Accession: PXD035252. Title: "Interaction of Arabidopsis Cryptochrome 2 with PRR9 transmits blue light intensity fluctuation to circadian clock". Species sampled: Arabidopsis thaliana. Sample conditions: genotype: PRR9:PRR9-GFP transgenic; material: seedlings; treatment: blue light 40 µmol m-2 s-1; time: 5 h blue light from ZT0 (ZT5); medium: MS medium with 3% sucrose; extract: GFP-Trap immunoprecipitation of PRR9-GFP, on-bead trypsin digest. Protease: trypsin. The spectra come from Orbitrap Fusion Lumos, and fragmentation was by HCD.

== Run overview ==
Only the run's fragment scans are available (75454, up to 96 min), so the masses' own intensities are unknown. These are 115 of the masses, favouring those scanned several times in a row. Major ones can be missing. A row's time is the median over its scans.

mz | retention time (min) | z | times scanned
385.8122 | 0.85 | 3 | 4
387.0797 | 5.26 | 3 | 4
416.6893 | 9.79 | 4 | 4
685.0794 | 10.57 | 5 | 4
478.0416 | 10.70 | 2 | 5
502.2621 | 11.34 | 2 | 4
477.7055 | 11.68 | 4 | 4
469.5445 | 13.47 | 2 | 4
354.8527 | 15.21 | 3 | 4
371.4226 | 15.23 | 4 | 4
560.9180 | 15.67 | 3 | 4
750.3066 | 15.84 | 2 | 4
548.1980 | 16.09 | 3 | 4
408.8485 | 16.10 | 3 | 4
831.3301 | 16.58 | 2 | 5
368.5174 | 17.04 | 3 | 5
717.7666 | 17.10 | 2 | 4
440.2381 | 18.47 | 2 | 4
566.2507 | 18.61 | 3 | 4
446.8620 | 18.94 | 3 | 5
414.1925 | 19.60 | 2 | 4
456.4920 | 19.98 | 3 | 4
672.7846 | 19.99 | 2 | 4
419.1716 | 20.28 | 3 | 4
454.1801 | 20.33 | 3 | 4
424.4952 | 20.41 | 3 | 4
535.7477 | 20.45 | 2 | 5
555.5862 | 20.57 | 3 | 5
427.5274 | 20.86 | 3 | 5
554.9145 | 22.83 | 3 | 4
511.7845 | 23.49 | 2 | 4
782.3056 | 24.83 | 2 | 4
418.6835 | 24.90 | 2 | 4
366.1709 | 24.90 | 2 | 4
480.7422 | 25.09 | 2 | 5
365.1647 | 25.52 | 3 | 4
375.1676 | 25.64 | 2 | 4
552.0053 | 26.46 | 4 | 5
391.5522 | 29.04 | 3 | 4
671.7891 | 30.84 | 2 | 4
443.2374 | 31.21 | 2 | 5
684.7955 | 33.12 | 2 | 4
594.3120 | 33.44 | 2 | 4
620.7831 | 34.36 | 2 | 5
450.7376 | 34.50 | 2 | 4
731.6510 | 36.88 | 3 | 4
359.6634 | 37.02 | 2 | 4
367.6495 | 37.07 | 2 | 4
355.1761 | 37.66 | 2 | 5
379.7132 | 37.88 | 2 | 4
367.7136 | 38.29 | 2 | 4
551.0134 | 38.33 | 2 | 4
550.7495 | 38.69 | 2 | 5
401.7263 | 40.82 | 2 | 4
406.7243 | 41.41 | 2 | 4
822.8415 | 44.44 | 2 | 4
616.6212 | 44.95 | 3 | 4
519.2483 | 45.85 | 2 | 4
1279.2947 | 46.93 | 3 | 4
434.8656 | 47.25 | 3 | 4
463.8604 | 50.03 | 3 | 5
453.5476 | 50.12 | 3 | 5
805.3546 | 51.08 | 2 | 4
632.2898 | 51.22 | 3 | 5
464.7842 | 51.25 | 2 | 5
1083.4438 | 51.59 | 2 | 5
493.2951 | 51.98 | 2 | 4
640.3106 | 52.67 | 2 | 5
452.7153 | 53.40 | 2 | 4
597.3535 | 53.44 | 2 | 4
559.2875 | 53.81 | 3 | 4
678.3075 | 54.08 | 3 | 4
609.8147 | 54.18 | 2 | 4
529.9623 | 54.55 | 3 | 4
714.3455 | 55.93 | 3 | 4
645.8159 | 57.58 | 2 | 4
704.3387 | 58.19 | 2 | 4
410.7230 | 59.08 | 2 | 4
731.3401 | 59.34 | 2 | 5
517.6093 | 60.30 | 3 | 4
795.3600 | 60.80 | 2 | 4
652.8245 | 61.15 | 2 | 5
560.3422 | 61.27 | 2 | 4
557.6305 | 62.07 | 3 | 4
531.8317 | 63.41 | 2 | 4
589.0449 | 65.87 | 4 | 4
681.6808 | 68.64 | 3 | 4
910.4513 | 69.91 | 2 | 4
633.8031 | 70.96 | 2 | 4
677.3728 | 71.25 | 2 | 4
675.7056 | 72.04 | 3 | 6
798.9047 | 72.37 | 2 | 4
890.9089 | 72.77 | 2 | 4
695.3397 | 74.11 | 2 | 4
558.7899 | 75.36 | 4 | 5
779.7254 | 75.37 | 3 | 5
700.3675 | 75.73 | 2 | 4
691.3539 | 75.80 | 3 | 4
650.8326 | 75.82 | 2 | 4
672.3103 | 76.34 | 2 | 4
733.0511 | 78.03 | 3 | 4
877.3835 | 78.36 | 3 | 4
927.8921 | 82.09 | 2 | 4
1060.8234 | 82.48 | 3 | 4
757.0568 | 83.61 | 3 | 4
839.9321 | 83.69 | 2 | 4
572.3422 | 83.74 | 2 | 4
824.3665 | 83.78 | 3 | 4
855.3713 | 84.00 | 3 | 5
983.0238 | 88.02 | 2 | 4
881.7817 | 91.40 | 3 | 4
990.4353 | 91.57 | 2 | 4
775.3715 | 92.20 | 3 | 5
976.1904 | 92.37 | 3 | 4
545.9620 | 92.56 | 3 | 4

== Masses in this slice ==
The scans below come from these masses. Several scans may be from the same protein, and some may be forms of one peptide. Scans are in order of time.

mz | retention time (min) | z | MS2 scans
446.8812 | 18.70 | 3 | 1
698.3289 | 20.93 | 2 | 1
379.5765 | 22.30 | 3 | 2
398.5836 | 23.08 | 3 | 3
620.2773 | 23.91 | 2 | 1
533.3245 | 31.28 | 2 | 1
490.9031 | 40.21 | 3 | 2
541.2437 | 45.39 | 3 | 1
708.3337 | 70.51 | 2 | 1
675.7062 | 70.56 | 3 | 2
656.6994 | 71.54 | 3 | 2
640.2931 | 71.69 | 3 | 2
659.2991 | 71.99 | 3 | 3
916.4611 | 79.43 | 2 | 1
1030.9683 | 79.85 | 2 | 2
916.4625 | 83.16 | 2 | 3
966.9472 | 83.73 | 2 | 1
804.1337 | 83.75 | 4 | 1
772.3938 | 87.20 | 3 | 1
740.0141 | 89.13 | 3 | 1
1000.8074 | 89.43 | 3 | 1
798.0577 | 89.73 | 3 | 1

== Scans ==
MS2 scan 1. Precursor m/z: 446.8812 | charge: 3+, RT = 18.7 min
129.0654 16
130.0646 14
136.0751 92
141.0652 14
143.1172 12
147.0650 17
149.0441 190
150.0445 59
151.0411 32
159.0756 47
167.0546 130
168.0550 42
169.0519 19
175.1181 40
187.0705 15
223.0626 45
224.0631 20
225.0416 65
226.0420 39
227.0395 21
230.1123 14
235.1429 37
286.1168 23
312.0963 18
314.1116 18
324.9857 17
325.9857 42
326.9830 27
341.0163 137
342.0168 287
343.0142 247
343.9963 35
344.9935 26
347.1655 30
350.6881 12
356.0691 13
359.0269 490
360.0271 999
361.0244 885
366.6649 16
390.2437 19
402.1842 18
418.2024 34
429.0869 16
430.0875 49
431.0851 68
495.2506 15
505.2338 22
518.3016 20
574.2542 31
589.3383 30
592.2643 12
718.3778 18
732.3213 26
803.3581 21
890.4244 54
Ions assigned: 175.1181 y1; 390.2437 y3; 518.3016 y4; 589.3383 y5; 718.3778 y6; 890.4244 y8; 495.2506 y9(2+); 187.0705 b2; 350.6881 y6-H2O(2+); 159.0756 a2; 136.0751 Y immonium
Possible identities: {"DAYVGDEAQSKR": 0.90}

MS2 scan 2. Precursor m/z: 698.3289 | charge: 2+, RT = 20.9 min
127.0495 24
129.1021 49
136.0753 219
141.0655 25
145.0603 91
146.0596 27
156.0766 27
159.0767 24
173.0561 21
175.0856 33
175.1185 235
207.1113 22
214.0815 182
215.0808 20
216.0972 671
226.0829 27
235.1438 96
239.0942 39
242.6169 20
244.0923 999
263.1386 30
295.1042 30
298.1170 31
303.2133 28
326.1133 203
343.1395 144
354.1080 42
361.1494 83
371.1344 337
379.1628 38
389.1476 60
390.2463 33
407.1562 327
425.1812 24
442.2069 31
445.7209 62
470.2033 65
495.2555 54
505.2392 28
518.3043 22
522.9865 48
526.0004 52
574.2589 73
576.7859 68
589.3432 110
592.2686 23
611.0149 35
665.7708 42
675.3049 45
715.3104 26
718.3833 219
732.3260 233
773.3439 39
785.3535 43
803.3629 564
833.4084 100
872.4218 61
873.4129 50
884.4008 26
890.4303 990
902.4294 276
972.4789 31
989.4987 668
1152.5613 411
Compared with scan 1, this peptide measures about 57.02 Da heavier. Recurring here: scan 1's y1, y3, y4, y5, y6, y8 and y9(2+). Shifted by that mass: that scan's b2 to 244.0923.
Ions assigned: 175.1185 y1; 303.2133 y2; 390.2463 y3; 518.3043 y4; 589.3432 y5; 718.3833 y6; 833.4084 y7; 890.4303 y8; 445.7209 y8(2+); 989.4987 y9; 495.2555 y9(2+); 1152.5613 y10; 576.7859 y10(2+); 173.0561 b1; 244.0923 b2; 407.1562 b3; 872.4218 y8-H2O; 873.4129 y8-NH3; 972.4789 y9-NH3; 226.0829 b2-H2O; 389.1476 b3-H2O; 145.0603 a1; 216.0972 a2; 379.1628 a3; 235.1438 YV-CO internal; 263.1386 YV internal; 136.0753 Y immonium
Possible identities: {"(cam)-DAYVGDEAQSKR": 0.75, "D(cam)AYVGDEAQSKR": 0.15, "another sequence or form": 0.10}
These differ only in where the modification sits.

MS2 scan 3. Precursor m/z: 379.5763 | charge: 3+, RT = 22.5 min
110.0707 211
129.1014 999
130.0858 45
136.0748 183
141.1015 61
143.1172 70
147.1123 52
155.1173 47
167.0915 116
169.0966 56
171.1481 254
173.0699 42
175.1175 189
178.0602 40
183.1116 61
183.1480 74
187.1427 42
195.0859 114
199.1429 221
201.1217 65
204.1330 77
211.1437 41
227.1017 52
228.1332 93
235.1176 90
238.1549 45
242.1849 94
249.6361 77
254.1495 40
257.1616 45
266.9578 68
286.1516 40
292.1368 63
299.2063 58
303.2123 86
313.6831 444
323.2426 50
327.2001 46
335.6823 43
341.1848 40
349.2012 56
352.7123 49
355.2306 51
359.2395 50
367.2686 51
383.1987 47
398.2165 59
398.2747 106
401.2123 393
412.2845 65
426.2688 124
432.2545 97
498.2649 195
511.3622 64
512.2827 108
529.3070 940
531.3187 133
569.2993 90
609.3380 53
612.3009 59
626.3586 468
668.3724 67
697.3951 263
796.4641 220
Ions assigned: 147.1123 y1; 303.2123 y2; 432.2545 y3; 529.3070 y4; 626.3586 y5; 313.6831 y5(2+); 697.3951 y6; 349.2012 y6(2+); 796.4641 y7; 242.1849 b2; 511.3622 b5; 129.1014 y1-H2O; 130.0858 y1-NH3; 512.2827 y4-NH3; 609.3380 y5-NH3; 323.2426 b3-H2O; 383.1987 PER internal; 398.2747 KVVA internal
Possible identities: {"IKVVAPPERK": 0.99}

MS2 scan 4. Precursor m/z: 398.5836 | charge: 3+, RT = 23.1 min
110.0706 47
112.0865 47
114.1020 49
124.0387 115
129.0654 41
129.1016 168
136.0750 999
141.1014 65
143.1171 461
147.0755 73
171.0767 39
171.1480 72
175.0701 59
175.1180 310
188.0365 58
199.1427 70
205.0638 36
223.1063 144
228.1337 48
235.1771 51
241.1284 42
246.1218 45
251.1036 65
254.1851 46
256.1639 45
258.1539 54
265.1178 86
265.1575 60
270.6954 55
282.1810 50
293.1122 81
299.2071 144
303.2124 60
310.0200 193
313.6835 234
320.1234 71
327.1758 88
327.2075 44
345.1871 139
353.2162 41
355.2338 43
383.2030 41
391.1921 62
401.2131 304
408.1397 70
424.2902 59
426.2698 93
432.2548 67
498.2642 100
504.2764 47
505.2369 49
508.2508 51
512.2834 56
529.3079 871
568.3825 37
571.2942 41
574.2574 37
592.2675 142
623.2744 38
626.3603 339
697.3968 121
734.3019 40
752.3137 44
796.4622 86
Relative to scan 3, the neutral mass is about 57.02 Da heavier. Shared peaks include scan 3's y2, y3, y4, y5, y5(2+), y6 and y7. Shifted by that mass: scan 3's b2 to 299.2071, b5 to 568.3825.
Ions assigned: 303.2124 y2; 432.2548 y3; 529.3079 y4; 265.1575 y4(2+); 626.3603 y5; 313.6835 y5(2+); 697.3968 y6; 796.4622 y7; 299.2071 b2; 568.3825 b5; 129.1016 y1-H2O; 512.2834 y4-NH3; 282.1810 b2-NH3; 141.1014 b2-H2O(2+); 143.1171 a1; 383.2030 PER internal; 112.0865 R-NH3 immonium
Possible identities: {"(cam)-IKVVAPPERK": 0.70, "another sequence or form": 0.30}

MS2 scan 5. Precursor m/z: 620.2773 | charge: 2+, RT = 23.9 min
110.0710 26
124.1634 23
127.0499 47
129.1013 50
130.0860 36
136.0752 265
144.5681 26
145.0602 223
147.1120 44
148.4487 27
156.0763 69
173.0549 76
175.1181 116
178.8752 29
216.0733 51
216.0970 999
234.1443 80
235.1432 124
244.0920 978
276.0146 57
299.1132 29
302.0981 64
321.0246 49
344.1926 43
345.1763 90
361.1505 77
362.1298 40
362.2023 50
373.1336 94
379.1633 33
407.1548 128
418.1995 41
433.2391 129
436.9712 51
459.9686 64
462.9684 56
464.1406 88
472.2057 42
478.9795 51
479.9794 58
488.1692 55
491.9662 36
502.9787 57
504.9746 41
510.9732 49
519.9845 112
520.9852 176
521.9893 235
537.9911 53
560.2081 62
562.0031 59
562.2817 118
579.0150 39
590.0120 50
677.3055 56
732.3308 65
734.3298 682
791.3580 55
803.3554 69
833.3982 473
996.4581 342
Ions assigned: 147.1120 y1; 234.1443 y2; 362.2023 y3; 433.2391 y4; 562.2817 y5; 677.3055 y6; 734.3298 y7; 833.3982 y8; 996.4581 y9; 173.0549 b1; 244.0920 b2; 407.1548 b3; 129.1013 y1-H2O; 130.0860 y1-NH3; 344.1926 y3-H2O; 345.1763 y3-NH3; 145.0602 a1; 216.0970 a2; 379.1633 a3; 302.0981 GDE internal; 373.1336 GDEA internal; 136.0752 Y immonium
Possible identities: {"(cam)-DAYVGDEAQSK": 0.85, "another sequence or form": 0.15}

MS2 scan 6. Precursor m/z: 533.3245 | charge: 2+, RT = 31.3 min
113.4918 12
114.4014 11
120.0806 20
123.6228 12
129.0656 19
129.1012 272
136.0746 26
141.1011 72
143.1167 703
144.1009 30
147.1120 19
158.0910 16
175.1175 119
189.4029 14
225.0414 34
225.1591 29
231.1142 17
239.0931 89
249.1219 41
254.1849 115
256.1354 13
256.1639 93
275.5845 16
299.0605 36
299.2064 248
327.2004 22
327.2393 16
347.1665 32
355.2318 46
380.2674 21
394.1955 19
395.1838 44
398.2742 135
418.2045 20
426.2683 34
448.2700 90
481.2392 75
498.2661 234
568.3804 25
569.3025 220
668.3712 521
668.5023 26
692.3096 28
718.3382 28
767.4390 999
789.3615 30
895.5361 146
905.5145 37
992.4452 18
Ions assigned: 175.1175 y1; 498.2661 y4; 569.3025 y5; 668.3712 y6; 767.4390 y7; 895.5361 y8; 448.2700 y8(2+); 299.2064 b2; 398.2742 b3; 568.3804 b5; 158.0910 y1-NH3; 481.2392 y4-NH3; 380.2674 b3-H2O; 143.1167 a1; 327.2393 KVV internal
Possible identities: {"(cam)-IKVVAPPER": 0.85, "another sequence or form": 0.15}

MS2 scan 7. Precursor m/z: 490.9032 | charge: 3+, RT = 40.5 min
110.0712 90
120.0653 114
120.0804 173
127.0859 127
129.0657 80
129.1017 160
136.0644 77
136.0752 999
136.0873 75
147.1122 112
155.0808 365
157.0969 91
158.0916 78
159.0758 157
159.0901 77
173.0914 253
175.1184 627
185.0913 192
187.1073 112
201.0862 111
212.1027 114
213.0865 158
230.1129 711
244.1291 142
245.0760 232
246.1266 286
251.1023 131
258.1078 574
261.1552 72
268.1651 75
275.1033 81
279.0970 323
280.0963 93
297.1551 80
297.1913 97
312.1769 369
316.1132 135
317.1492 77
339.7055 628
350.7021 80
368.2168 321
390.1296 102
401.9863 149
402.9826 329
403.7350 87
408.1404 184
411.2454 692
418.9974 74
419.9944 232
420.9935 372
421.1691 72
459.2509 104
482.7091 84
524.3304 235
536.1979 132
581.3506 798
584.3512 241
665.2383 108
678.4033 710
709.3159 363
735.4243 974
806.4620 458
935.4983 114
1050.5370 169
Ions assigned: 175.1184 y1; 312.1769 y2; 411.2454 y3; 524.3304 y4; 581.3506 y5; 678.4033 y6; 339.7055 y6(2+); 735.4243 y7; 368.2168 y7(2+); 806.4620 y8; 403.7350 y8(2+); 935.4983 y9; 1050.5370 y10; 129.0657 b1; 258.1078 b2; 421.1691 b3; 536.1979 b4; 665.2383 b5; 158.0916 y1-NH3; 459.2509 y9-H2O(2+); 230.1129 a2; 127.0859 GP-CO internal; 155.0808 GP internal; 173.0914 EA-CO internal; 201.0862 EA internal; 212.1027 GPG internal; 245.0760 DE internal; 251.1023 YD-CO internal; 268.1651 PGI internal; 279.0970 YD internal; 316.1132 DEA internal; 390.1296 EYD-H2O internal; 408.1404 EYD internal; 110.0712 H immonium; 136.0752 Y immonium
Possible identities: {"(cam)-AEYDEAGPGIVHR": 0.90}

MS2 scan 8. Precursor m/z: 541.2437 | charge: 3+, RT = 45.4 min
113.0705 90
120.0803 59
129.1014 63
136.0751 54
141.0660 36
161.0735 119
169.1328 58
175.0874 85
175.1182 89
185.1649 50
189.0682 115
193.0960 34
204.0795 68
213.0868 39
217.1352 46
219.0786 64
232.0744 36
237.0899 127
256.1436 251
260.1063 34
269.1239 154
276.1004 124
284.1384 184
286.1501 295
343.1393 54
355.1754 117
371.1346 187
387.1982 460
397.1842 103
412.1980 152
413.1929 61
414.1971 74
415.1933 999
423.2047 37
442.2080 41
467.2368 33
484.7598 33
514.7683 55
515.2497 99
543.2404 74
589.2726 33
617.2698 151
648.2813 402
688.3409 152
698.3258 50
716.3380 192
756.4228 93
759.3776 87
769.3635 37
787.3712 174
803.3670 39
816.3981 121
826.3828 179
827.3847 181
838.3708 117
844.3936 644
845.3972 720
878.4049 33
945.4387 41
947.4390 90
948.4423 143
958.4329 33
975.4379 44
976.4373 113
Ions assigned: none
Possible identities: unassigned

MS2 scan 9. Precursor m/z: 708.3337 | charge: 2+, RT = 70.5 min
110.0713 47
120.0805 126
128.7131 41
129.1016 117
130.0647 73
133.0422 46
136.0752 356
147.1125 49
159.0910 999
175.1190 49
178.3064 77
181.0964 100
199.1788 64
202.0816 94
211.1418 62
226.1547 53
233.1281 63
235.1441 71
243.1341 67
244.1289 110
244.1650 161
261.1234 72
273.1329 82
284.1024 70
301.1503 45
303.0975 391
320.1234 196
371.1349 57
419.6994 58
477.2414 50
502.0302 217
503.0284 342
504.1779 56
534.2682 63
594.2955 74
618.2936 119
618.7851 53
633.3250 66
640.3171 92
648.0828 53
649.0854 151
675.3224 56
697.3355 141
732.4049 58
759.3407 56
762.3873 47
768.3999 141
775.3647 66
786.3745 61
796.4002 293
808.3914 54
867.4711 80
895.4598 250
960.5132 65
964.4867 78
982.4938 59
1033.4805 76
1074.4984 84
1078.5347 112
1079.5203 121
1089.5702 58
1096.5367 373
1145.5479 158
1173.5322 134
Ions assigned: 320.1234 y2; 261.1234 b2; 640.3171 b5; 697.3355 b6; 796.4002 b7; 895.4598 b8; 982.4938 b9; 1096.5367 b10; 504.1779 y4-NH3; 759.3407 y7-NH3; 618.2936 y11-NH3(2+); 964.4867 b9-H2O; 1078.5347 b10-H2O; 1079.5203 b10-NH3; 233.1281 a2; 768.3999 a7; 867.4711 a8; 202.0816 SN internal; 211.1418 PI internal; 243.1341 IE internal; 301.1503 VSN internal; 477.2414 PIEH internal; 534.2682 PIEHG internal; 110.0713 H immonium; 136.0752 Y immonium; 159.0910 W immonium
Possible identities: {"YPIEHGVVSNWD": 0.99}

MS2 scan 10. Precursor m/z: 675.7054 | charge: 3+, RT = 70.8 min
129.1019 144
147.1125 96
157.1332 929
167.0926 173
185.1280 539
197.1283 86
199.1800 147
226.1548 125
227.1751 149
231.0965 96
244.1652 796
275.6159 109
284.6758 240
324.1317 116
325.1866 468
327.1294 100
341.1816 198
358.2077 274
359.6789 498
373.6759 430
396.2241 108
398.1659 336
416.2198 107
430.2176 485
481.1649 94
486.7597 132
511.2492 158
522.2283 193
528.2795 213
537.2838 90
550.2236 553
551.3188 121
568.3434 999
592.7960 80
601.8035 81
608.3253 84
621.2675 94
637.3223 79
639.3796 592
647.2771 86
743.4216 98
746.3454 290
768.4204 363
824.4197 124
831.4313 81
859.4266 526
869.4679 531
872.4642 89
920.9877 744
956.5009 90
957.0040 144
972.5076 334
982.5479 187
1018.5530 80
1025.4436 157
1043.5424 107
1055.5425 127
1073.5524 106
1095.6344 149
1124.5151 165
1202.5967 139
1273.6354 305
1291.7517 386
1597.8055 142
Ions assigned: 147.1125 y1; 244.1652 y2; 358.2077 y3; 568.3434 y5; 284.6758 y5(2+); 639.3796 y6; 768.4204 y7; 869.4679 y8; 982.5479 y9; 1095.6344 y10; 1291.7517 y12; 743.4216 y13(2+); 872.4642 y15(2+); 920.9877 y16(2+); 956.5009 y17(2+); 185.1280 b2; 1043.5424 b9; 129.1019 y1-H2O; 226.1548 y2-H2O; 341.1816 y3-NH3; 551.3188 y5-NH3; 157.1332 a2; 197.1283 PV internal; 199.1800 LL-CO internal; 227.1751 LL internal; 231.0965 TE internal; 324.1317 EH(cam) internal; 325.1866 PLN internal; 396.2241 APLN internal; 550.2236 PEEH(cam) internal; 647.2771 PEEH(cam)P internal; 746.3454 PEEH(cam)PV internal; 957.0040 y17(2+) M+1
Possible identities: {"IAPEEH(cam)PVLLTEAPLNPK": 0.85, "another sequence or form": 0.15}

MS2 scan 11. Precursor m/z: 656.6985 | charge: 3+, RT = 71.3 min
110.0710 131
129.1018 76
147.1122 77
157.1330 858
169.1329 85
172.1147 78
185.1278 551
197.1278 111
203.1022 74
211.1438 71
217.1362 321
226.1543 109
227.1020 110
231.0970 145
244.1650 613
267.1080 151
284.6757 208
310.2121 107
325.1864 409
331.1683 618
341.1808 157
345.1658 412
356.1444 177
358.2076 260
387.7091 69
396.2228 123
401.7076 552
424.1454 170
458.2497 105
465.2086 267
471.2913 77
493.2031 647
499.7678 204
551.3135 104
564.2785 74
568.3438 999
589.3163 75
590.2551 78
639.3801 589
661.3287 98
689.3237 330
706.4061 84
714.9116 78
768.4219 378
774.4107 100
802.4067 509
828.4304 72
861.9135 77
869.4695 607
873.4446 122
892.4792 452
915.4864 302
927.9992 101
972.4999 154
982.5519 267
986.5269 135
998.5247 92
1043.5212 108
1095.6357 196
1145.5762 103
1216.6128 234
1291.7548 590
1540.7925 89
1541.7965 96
Compared with scan 10, this peptide measures about 57.02 Da lighter. Recurring here: that scan's y5, y5(2+), y6, y7, y8, y9, y10 and y12. Shifted by that mass, divided by the ion's charge: scan 10's b9 to 986.5269, y13(2+) to 714.9116, y16(2+) to 892.4792, y17(2+) to 927.9992.
Ions assigned: 147.1122 y1; 244.1650 y2; 358.2076 y3; 471.2913 y4; 568.3438 y5; 284.6757 y5(2+); 639.3801 y6; 768.4219 y7; 869.4695 y8; 982.5519 y9; 1095.6357 y10; 1291.7548 y12; 714.9116 y13(2+); 892.4792 y16(2+); 927.9992 y17(2+); 185.1278 b2; 873.4446 b8; 986.5269 b9; 129.1018 y1-H2O; 226.1543 y2-H2O; 341.1808 y3-NH3; 551.3135 y5-NH3; 157.1330 a2; 169.1329 PV-CO internal; 197.1278 PV internal; 203.1022 TE-CO internal; 211.1438 PL internal; 227.1020 PE internal; 231.0970 TE internal; 267.1080 EH internal; 310.2121 PVL internal; 325.1864 PLN internal; 356.1444 PEE internal; 396.2228 APLN internal; 493.2031 PEEH internal; 590.2551 PEEHP internal; 689.3237 PEEHPV internal; 110.0710 H immonium
Possible identities: {"IAPEEHPVLLTEAPLNPK": 0.99}

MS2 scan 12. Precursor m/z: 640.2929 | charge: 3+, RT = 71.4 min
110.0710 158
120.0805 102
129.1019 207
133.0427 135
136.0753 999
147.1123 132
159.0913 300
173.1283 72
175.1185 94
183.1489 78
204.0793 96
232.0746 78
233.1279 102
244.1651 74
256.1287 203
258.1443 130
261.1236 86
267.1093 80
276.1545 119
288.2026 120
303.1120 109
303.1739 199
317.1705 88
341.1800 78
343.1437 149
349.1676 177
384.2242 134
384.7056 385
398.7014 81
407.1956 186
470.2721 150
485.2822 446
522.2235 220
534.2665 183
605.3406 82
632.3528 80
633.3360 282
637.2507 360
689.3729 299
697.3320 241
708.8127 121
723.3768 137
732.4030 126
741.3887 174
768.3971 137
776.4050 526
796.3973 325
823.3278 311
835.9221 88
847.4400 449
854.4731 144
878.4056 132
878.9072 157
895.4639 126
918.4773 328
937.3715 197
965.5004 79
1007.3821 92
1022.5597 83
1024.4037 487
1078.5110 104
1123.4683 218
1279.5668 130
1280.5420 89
Relative to scan 9, this peptide measures about 503.20 Da heavier. The peaks in common include scan 9's b2, b6, b7 and b8. Shifted by that mass: that scan's y2 to 823.3278 (y6 here).
Ions assigned: 147.1123 y1; 276.1545 y2; 407.1956 y3; 522.2235 y4; 637.2507 y5; 823.3278 y6; 937.3715 y7; 1024.4037 y8; 1123.4683 y9; 1279.5668 y11; 708.8127 y12(2+); 878.4056 y15(2+); 261.1236 b2; 697.3320 b6; 349.1676 b6(2+); 796.3973 b7; 398.7014 b7(2+); 895.4639 b8; 129.1019 y1-H2O; 258.1443 y2-H2O; 1007.3821 y8-NH3; 233.1279 a2; 267.1093 EH internal; 534.2665 PIEHG internal; 633.3360 PIEHGV internal; 110.0710 H immonium; 136.0753 Y immonium; 159.0913 W immonium; 878.9072 y15(2+) M+1
Possible identities: {"YPIEHGVVSNWDDMEK": 0.99}

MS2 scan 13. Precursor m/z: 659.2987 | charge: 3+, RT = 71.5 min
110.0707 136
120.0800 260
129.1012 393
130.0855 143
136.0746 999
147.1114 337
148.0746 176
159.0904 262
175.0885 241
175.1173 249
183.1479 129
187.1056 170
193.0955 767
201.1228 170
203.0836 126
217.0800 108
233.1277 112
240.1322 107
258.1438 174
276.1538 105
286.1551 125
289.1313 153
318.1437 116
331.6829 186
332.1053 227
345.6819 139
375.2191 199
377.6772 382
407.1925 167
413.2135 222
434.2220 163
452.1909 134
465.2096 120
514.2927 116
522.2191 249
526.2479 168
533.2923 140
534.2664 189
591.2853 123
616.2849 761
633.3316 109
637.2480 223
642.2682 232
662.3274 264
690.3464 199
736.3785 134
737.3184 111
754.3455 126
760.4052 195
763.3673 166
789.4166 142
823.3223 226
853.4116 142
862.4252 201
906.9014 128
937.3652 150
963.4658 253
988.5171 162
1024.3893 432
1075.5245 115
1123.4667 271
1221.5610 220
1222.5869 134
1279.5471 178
Relative to scan 12, this peptide measures about 57.02 Da heavier. Recurring here: scan 12's y3, y4, y5, y6, y7, y8, y9 and y11. Shifted by that mass, divided by the ion's charge: scan 12's b2 to 318.1437, b6 to 754.3455, b6(2+) to 377.6772, b7 to 853.4116.
Ions assigned: 147.1114 y1; 276.1538 y2; 407.1925 y3; 522.2191 y4; 637.2480 y5; 823.3223 y6; 937.3652 y7; 1024.3893 y8; 1123.4667 y9; 1279.5471 y11; 318.1437 b2; 754.3455 b6; 377.6772 b6(2+); 853.4116 b7; 129.1012 y1-H2O; 130.0855 y1-NH3; 258.1438 y2-H2O; 413.2135 b3-H2O; 193.0955 a1; 187.1056 VS internal; 534.2664 PIEHG internal; 633.3316 PIEHGV internal; 110.0707 H immonium; 136.0746 Y immonium; 159.0904 W immonium
Possible identities: {"(cam)-YPIEHGVVSNWDDMEK": 0.70, "another sequence or form": 0.30}

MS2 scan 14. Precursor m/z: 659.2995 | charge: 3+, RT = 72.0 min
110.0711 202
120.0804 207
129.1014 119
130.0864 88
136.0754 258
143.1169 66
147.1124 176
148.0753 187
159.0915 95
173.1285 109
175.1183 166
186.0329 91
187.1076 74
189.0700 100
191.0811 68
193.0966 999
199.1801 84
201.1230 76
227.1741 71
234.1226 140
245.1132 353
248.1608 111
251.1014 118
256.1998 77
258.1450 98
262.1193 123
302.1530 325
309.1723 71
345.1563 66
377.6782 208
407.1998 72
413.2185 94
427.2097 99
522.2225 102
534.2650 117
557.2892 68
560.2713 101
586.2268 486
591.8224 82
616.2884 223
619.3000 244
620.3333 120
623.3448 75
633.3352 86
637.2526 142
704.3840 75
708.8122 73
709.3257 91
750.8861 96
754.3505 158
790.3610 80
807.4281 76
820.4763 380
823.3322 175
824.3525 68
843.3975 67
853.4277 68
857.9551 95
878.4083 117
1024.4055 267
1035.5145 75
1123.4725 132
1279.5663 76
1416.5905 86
Relative to scan 12, the neutral mass is about 57.02 Da heavier. Recurring here: scan 12's y4, y5, y6, y8, y9, y11, y12(2+) and y15(2+). Moved by the same mass, divided by the ion's charge: scan 12's b6 to 754.3505, b6(2+) to 377.6782, b7 to 853.4277, b7(2+) to 427.2097.
Ions assigned: 147.1124 y1; 407.1998 y3; 522.2225 y4; 637.2526 y5; 823.3322 y6; 1024.4055 y8; 1123.4725 y9; 1279.5663 y11; 708.8122 y12(2+); 878.4083 y15(2+); 560.2713 b4; 754.3505 b6; 377.6782 b6(2+); 853.4277 b7; 427.2097 b7(2+); 129.1014 y1-H2O; 130.0864 y1-NH3; 258.1450 y2-H2O; 413.2185 b3-H2O; 193.0966 a1; 187.1076 VS internal; 534.2650 PIEHG internal; 633.3352 PIEHGV internal; 110.0711 H immonium; 136.0754 Y immonium; 159.0915 W immonium
Possible identities: {"(cam)-YPIEHGVVSNWDDMEK": 0.85, "another sequence or form": 0.15}

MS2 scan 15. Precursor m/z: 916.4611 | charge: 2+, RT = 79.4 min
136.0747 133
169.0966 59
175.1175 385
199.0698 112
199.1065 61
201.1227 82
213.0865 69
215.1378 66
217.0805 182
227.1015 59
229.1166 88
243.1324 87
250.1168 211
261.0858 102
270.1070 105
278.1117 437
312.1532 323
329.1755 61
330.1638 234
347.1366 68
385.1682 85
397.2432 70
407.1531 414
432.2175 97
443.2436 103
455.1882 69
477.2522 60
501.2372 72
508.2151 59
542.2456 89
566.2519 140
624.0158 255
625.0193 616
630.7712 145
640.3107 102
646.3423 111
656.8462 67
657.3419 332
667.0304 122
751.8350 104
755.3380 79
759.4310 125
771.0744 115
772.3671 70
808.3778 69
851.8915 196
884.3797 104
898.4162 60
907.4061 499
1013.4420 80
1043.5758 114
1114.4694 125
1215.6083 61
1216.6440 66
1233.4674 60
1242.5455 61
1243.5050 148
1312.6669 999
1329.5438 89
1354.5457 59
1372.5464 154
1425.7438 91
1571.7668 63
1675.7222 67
Ions assigned: 175.1175 y1; 432.2175 y4; 646.3423 y6; 759.4310 y7; 1043.5758 y10; 1312.6669 y12; 656.8462 y12(2+); 1425.7438 y13; 278.1117 b2; 407.1531 b3; 261.0858 b2-NH3; 250.1168 a2; 455.1882 PD(cam)GQ internal; 136.0747 Y immonium
Possible identities: {"NYELPD(cam)GQVITIGAER": 0.75, "another sequence or form": 0.25}

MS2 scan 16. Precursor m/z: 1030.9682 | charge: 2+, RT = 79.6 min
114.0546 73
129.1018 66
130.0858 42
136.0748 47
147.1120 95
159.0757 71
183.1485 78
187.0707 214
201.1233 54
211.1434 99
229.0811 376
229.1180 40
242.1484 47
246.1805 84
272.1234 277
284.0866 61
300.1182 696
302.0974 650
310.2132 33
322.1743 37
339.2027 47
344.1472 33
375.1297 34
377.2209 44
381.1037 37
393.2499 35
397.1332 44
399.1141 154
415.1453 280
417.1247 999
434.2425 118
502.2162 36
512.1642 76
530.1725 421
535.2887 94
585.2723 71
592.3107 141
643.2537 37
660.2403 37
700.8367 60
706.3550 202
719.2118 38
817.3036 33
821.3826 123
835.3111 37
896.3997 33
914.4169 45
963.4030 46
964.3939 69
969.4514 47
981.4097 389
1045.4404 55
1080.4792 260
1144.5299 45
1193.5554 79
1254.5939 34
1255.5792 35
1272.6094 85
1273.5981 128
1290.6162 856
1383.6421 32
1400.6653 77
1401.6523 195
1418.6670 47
Ions assigned: 147.1120 y1; 246.1805 y2; 377.2209 y3; 434.2425 y4; 535.2887 y5; 592.3107 y6; 706.3550 y7; 821.3826 y8; 981.4097 y9; 1080.4792 y10; 1193.5554 y11; 1290.6162 y12; 1418.6670 y13; 114.0546 b1; 229.0811 b2; 300.1182 b3; 415.1453 b4; 530.1725 b5; 643.2537 b6; 129.1018 y1-H2O; 130.0858 y1-NH3; 963.4030 y9-H2O; 1272.6094 y12-H2O; 1273.5981 y12-NH3; 1400.6653 y13-H2O; 1401.6523 y13-NH3; 700.8367 y13-H2O(2+); 397.1332 b4-H2O; 512.1642 b5-H2O; 272.1234 a3; 159.0757 GT internal; 183.1485 PI-CO internal; 187.0707 DA internal; 201.1233 DI-CO internal; 211.1434 PI internal; 229.1180 DI internal; 242.1484 IQ internal; 302.0974 DAD internal; 310.2132 PIV internal; 339.2027 IQP internal; 344.1472 DDI internal; 375.1297 VC(cam)D internal; 417.1247 DADD internal; 585.2723 PIVC(cam)D internal
Possible identities: {"(ac)-ADADDIQPIVC(cam)DNGTGMVK": 0.85, "another sequence or form": 0.15}

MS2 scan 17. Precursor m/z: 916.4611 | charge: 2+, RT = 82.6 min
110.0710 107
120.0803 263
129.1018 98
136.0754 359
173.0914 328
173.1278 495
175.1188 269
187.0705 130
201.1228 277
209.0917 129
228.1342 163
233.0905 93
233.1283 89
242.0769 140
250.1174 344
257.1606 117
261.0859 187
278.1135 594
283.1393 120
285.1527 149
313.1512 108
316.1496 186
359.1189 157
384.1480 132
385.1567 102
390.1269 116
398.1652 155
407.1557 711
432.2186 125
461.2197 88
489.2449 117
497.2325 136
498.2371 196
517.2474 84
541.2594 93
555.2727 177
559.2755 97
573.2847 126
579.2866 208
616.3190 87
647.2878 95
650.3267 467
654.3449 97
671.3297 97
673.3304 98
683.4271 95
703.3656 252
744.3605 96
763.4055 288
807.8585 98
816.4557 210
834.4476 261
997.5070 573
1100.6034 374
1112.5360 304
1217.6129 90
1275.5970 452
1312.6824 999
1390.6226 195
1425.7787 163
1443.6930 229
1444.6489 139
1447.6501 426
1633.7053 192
Ions assigned: 175.1188 y1; 432.2186 y3; 489.2449 y4; 703.3656 y6; 816.4557 y7; 1100.6034 y10; 1312.6824 y12; 1425.7787 y13; 278.1135 b2; 407.1557 b3; 261.0859 b2-NH3; 390.1269 b3-NH3; 250.1174 a2; 285.1527 GQV internal; 398.1652 PDGQ internal; 497.2325 PDGQV internal; 136.0754 Y immonium
Possible identities: {"NYELPDGQVITIGAE(cam)R": 0.70, "another sequence or form": 0.30}

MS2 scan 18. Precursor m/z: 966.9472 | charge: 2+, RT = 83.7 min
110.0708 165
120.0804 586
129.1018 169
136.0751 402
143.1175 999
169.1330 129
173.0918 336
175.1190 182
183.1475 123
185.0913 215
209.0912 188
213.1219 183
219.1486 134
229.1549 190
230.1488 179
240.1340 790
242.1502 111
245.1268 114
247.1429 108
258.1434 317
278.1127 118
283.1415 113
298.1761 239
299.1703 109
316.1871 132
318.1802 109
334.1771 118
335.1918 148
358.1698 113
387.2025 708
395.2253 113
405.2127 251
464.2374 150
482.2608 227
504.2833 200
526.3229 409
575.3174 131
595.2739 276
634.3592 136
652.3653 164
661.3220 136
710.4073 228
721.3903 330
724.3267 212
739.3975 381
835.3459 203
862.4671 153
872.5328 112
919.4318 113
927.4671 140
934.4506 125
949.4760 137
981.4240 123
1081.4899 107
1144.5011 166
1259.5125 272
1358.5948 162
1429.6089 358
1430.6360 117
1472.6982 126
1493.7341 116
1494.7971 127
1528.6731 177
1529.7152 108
Ions assigned: 335.1918 y3; 464.2374 y4; 595.2739 y5; 724.3267 y6; 981.4240 y8; 1144.5011 y9; 1259.5125 y10; 1358.5948 y11; 1429.6089 y12; 1528.6731 y13; 258.1434 b2; 405.2127 b3; 504.2833 b4; 575.3174 b5; 129.1018 y1-H2O; 835.3459 y7-NH3; 240.1340 b2-H2O; 387.2025 b3-H2O; 934.4506 b8-H2O; 143.1175 a1; 230.1488 a2; 219.1486 FV-CO internal; 247.1429 FV internal; 318.1802 FVA internal; 334.1771 SFV internal; 120.0804 F immonium; 136.0751 Y immonium
Possible identities: {"(cam)-LSFVAVDYEQEMETSK": 0.70, "another sequence or form": 0.30}

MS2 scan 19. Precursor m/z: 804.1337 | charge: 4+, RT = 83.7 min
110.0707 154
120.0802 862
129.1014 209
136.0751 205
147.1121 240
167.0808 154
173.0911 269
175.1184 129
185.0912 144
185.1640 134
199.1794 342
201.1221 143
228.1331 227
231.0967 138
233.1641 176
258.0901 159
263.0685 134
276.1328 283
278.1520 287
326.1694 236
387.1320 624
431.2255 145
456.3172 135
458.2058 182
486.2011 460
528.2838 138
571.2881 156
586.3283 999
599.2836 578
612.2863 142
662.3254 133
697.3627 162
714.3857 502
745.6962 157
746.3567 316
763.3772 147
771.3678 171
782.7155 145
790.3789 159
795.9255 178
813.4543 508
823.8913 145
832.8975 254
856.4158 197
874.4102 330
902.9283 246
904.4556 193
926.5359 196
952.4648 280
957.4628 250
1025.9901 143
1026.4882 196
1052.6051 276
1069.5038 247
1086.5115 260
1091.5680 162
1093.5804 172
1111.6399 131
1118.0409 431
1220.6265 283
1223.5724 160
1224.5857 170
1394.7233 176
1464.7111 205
Ions assigned: 147.1121 y1; 278.1520 y2; 856.4158 y7; 957.4628 y8; 1086.5115 y9; 1223.5724 y10; 612.2863 y10(2+); 1464.7111 y13; 832.8975 y15(2+); 258.0901 b2; 387.1320 b3; 486.2011 b4; 599.2836 b5; 746.3567 b6; 874.4102 b7; 129.1014 y1-H2O; 823.8913 y15-H2O(2+); 458.2058 a4; 571.2881 a5; 326.1694 PEV internal; 431.2255 PSFV internal; 110.0707 H immonium; 120.0802 F immonium; 136.0751 Y immonium; 1224.5857 y10 M+1
Possible identities: {"C(cam)PEVLFQPSFVGM(cam)EAAGIHETTYNSIMK": 0.65, "C(cam)PEVLFQPSFVGME(cam)AAGIHETTYNSIMK": 0.05, "another sequence or form": 0.30}
These differ only in where the modification sits.

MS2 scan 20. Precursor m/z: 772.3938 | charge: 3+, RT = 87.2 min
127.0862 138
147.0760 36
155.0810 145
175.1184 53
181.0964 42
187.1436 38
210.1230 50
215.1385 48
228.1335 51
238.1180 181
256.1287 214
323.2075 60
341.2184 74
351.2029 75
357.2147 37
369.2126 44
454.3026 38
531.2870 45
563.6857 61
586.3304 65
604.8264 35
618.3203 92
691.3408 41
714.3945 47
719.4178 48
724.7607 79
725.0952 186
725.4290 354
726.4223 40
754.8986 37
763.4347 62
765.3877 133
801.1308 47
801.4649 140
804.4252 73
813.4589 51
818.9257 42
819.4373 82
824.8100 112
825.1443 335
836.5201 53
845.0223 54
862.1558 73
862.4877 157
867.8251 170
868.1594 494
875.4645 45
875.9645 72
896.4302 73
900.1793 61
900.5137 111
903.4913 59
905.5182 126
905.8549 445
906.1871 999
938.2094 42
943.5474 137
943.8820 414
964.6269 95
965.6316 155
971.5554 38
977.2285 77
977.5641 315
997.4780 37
Ions assigned: 175.1184 y1; 181.0964 y3(2+); 531.2870 y5; 618.3203 y6; 765.3877 y7; 896.4302 y8; 997.4780 y9; 357.2147 b3; 691.3408 b6; 804.4252 b7; 903.4913 b8
Possible identities: {"KDLYGNIVLSGGTTMFSGIADR": 0.90}

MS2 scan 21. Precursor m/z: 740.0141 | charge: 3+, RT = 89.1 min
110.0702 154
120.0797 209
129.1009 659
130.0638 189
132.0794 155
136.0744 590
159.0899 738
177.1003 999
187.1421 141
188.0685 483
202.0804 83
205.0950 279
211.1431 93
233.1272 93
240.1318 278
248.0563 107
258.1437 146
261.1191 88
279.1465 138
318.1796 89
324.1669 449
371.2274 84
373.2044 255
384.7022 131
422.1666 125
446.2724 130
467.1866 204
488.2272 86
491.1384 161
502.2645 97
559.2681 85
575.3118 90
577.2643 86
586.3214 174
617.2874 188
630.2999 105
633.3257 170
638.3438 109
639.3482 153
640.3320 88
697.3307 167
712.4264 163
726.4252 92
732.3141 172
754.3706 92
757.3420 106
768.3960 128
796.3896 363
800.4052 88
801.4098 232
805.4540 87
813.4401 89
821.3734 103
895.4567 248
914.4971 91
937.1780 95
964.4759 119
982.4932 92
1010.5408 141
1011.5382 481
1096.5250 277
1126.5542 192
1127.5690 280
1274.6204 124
Against scan 12, the neutral mass is about 299.16 Da heavier. Shared peaks include scan 12's b2, b6, b7 and b8. Shifted by that mass: scan 12's y1 to 446.2724 (y3 here), y2 to 575.3118 (y4 here), y4 to 821.3734 (y6 here).
Ions assigned: 205.0950 y1; 318.1796 y2; 446.2724 y3; 575.3118 y4; 821.3734 y6; 261.1191 b2; 697.3307 b6; 796.3896 b7; 895.4567 b8; 982.4932 b9; 1096.5250 b10; 964.4759 b9-H2O; 233.1272 a2; 768.3960 a7; 371.2274 EKI internal; 491.1384 DDME internal; 502.2645 MEKI internal; 633.3257 PIEHGV internal; 110.0702 H immonium; 136.0744 Y immonium; 159.0899 W immonium
Possible identities: {"YPIEHGVVSNWDDMEKIW": 0.99}

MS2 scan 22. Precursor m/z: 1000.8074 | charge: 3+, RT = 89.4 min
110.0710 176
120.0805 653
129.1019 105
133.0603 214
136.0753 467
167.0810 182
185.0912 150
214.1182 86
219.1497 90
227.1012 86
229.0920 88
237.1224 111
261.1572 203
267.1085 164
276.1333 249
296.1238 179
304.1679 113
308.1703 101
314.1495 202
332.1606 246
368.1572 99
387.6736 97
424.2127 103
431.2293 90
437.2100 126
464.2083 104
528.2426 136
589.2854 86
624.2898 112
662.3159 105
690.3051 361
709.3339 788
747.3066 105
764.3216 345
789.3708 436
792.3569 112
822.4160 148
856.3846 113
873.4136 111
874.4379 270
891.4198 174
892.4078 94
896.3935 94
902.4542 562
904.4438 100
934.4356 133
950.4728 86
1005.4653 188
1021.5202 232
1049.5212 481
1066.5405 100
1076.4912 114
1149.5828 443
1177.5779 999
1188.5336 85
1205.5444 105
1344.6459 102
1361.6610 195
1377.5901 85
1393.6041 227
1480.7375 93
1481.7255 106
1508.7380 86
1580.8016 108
Ions assigned: 133.0603 y1; 296.1238 y2; 764.3216 y6; 934.4356 y8; 1005.4653 y9; 1076.4912 y10; 1205.5444 y11; 1393.6041 y13; 464.2083 b3; 690.3051 b5; 789.3708 b6; 902.4542 b7; 1049.5212 b8; 1177.5779 b9; 589.2854 b9(2+); 1361.6610 b11; 1508.7380 b12; 1188.5336 y11-NH3; 1344.6459 b11-NH3; 1149.5828 a9; 1480.7375 a12; 167.0810 PS-H2O internal; 185.0912 PS internal; 227.1012 PE internal; 261.1572 LF internal; 267.1085 HE internal; 276.1333 FQ internal; 304.1679 FVG internal; 308.1703 GIH internal; 314.1495 PSF-H2O internal; 332.1606 PSF internal; 368.1572 HET internal; 431.2293 PSFV internal; 110.0710 H immonium; 120.0805 F immonium; 136.0753 Y immonium
Possible identities: {"FRC(cam)PEVLFQPSFVGMEAAGIHETTYN": 0.99}

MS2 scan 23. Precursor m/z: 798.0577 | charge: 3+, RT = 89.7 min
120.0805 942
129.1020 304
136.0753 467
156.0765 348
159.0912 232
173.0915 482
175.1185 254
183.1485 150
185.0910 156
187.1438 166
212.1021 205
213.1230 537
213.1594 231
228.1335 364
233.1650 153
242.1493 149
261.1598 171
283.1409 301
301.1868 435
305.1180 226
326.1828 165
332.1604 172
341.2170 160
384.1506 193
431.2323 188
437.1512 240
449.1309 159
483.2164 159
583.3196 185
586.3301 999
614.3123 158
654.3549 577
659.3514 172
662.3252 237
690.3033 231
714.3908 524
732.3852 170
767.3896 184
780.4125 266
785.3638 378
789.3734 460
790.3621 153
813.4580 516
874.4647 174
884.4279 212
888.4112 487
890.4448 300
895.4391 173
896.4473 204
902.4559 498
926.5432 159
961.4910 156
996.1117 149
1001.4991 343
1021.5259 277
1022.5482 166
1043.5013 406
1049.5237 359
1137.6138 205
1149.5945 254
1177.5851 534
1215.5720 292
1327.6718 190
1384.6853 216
Compared with scan 22, this peptide measures about 608.25 Da lighter. Shared peaks include scan 22's b5, b6, b7, b8 and b9. Moved by the same mass: that scan's y6 to 156.0765 (y1 here), y8 to 326.1828 (y3 here), y13 to 785.3638 (y8 here).
Ions assigned: 156.0765 y1; 326.1828 y3; 785.3638 y8; 884.4279 y9; 1215.5720 y12; 690.3033 b5; 789.3734 b6; 902.4559 b7; 1049.5237 b8; 1177.5851 b9; 874.4647 a7; 1021.5259 a8; 1149.5945 a9; 242.1493 AGI internal; 332.1604 PSF internal; 431.2323 PSFV internal; 120.0805 F immonium
Possible identities: {"FRC(cam)PEVLFQPSFVGMEAAGIH": 0.90}

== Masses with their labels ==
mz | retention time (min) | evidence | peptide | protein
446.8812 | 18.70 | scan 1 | DAYVGDEAQSKR | ACT8 (or a close relative)
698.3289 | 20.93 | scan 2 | (cam)-DAYVGDEAQSKR (site uncertain) | ACT8 (or a close relative)
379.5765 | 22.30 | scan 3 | IKVVAPPERK | ACT8 (or a close relative)
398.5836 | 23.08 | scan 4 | (cam)-IKVVAPPERK (uncertain) | ACT8 (or a close relative), if the peptide is right
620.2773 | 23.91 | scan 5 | (cam)-DAYVGDEAQSK | ACT8 (or a close relative)
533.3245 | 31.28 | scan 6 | (cam)-IKVVAPPER | ACT8 (or a close relative)
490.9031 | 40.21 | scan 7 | (cam)-AEYDEAGPGIVHR | ACT8 (or a close relative)
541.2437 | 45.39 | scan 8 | unknown | -
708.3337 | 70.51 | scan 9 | YPIEHGVVSNWD | ACT8 (or a close relative)
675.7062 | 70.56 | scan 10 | IAPEEH(cam)PVLLTEAPLNPK | ACT8 (or a close relative)
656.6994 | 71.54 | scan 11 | IAPEEHPVLLTEAPLNPK | ACT8 (or a close relative)
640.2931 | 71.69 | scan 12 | YPIEHGVVSNWDDMEK | ACT8 (or a close relative)
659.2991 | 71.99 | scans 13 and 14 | (cam)-YPIEHGVVSNWDDMEK | ACT8 (or a close relative)
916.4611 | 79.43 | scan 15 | NYELPD(cam)GQVITIGAER (uncertain) | ACT8 (or a close relative), if the peptide is right
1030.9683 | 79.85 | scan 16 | (ac)-ADADDIQPIVC(cam)DNGTGMVK | ACT8
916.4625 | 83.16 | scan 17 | NYELPDGQVITIGAE(cam)R (uncertain) | ACT8 (or a close relative), if the peptide is right
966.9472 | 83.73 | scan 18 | (cam)-LSFVAVDYEQEMETSK (uncertain) | ACT8 (or a close relative), if the peptide is right
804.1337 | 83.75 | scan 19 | C(cam)PEVLFQPSFVGM(cam)EAAGIHETTYNSIMK (uncertain) | ACT8 (or a close relative), if the peptide is right
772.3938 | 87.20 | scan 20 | KDLYGNIVLSGGTTMFSGIADR | ACT8 (or a close relative)
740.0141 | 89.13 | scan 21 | YPIEHGVVSNWDDMEKIW | ACT8 (or a close relative)
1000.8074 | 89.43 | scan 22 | FRC(cam)PEVLFQPSFVGMEAAGIHETTYN | ACT8 (or a close relative)
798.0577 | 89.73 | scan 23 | FRC(cam)PEVLFQPSFVGMEAAGIH | ACT8 (or a close relative)

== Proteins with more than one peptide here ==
- Scans 1, 2, 3, 5, 6, 7, 9, 10, 11, 12, 14, 16, 20, 21, 22 and 23: 13 peptides of Actin-8 (ACT8, Q96293). These scans cover residues 2-20, 53-64, 71-88, 98-115, 257-282, 293-314, 329-338 and 362-374 of its 377 residues. 12 of the peptides could also come from a close relative. Scans 4, 13, 15, 17, 18 and 19 may belong here too.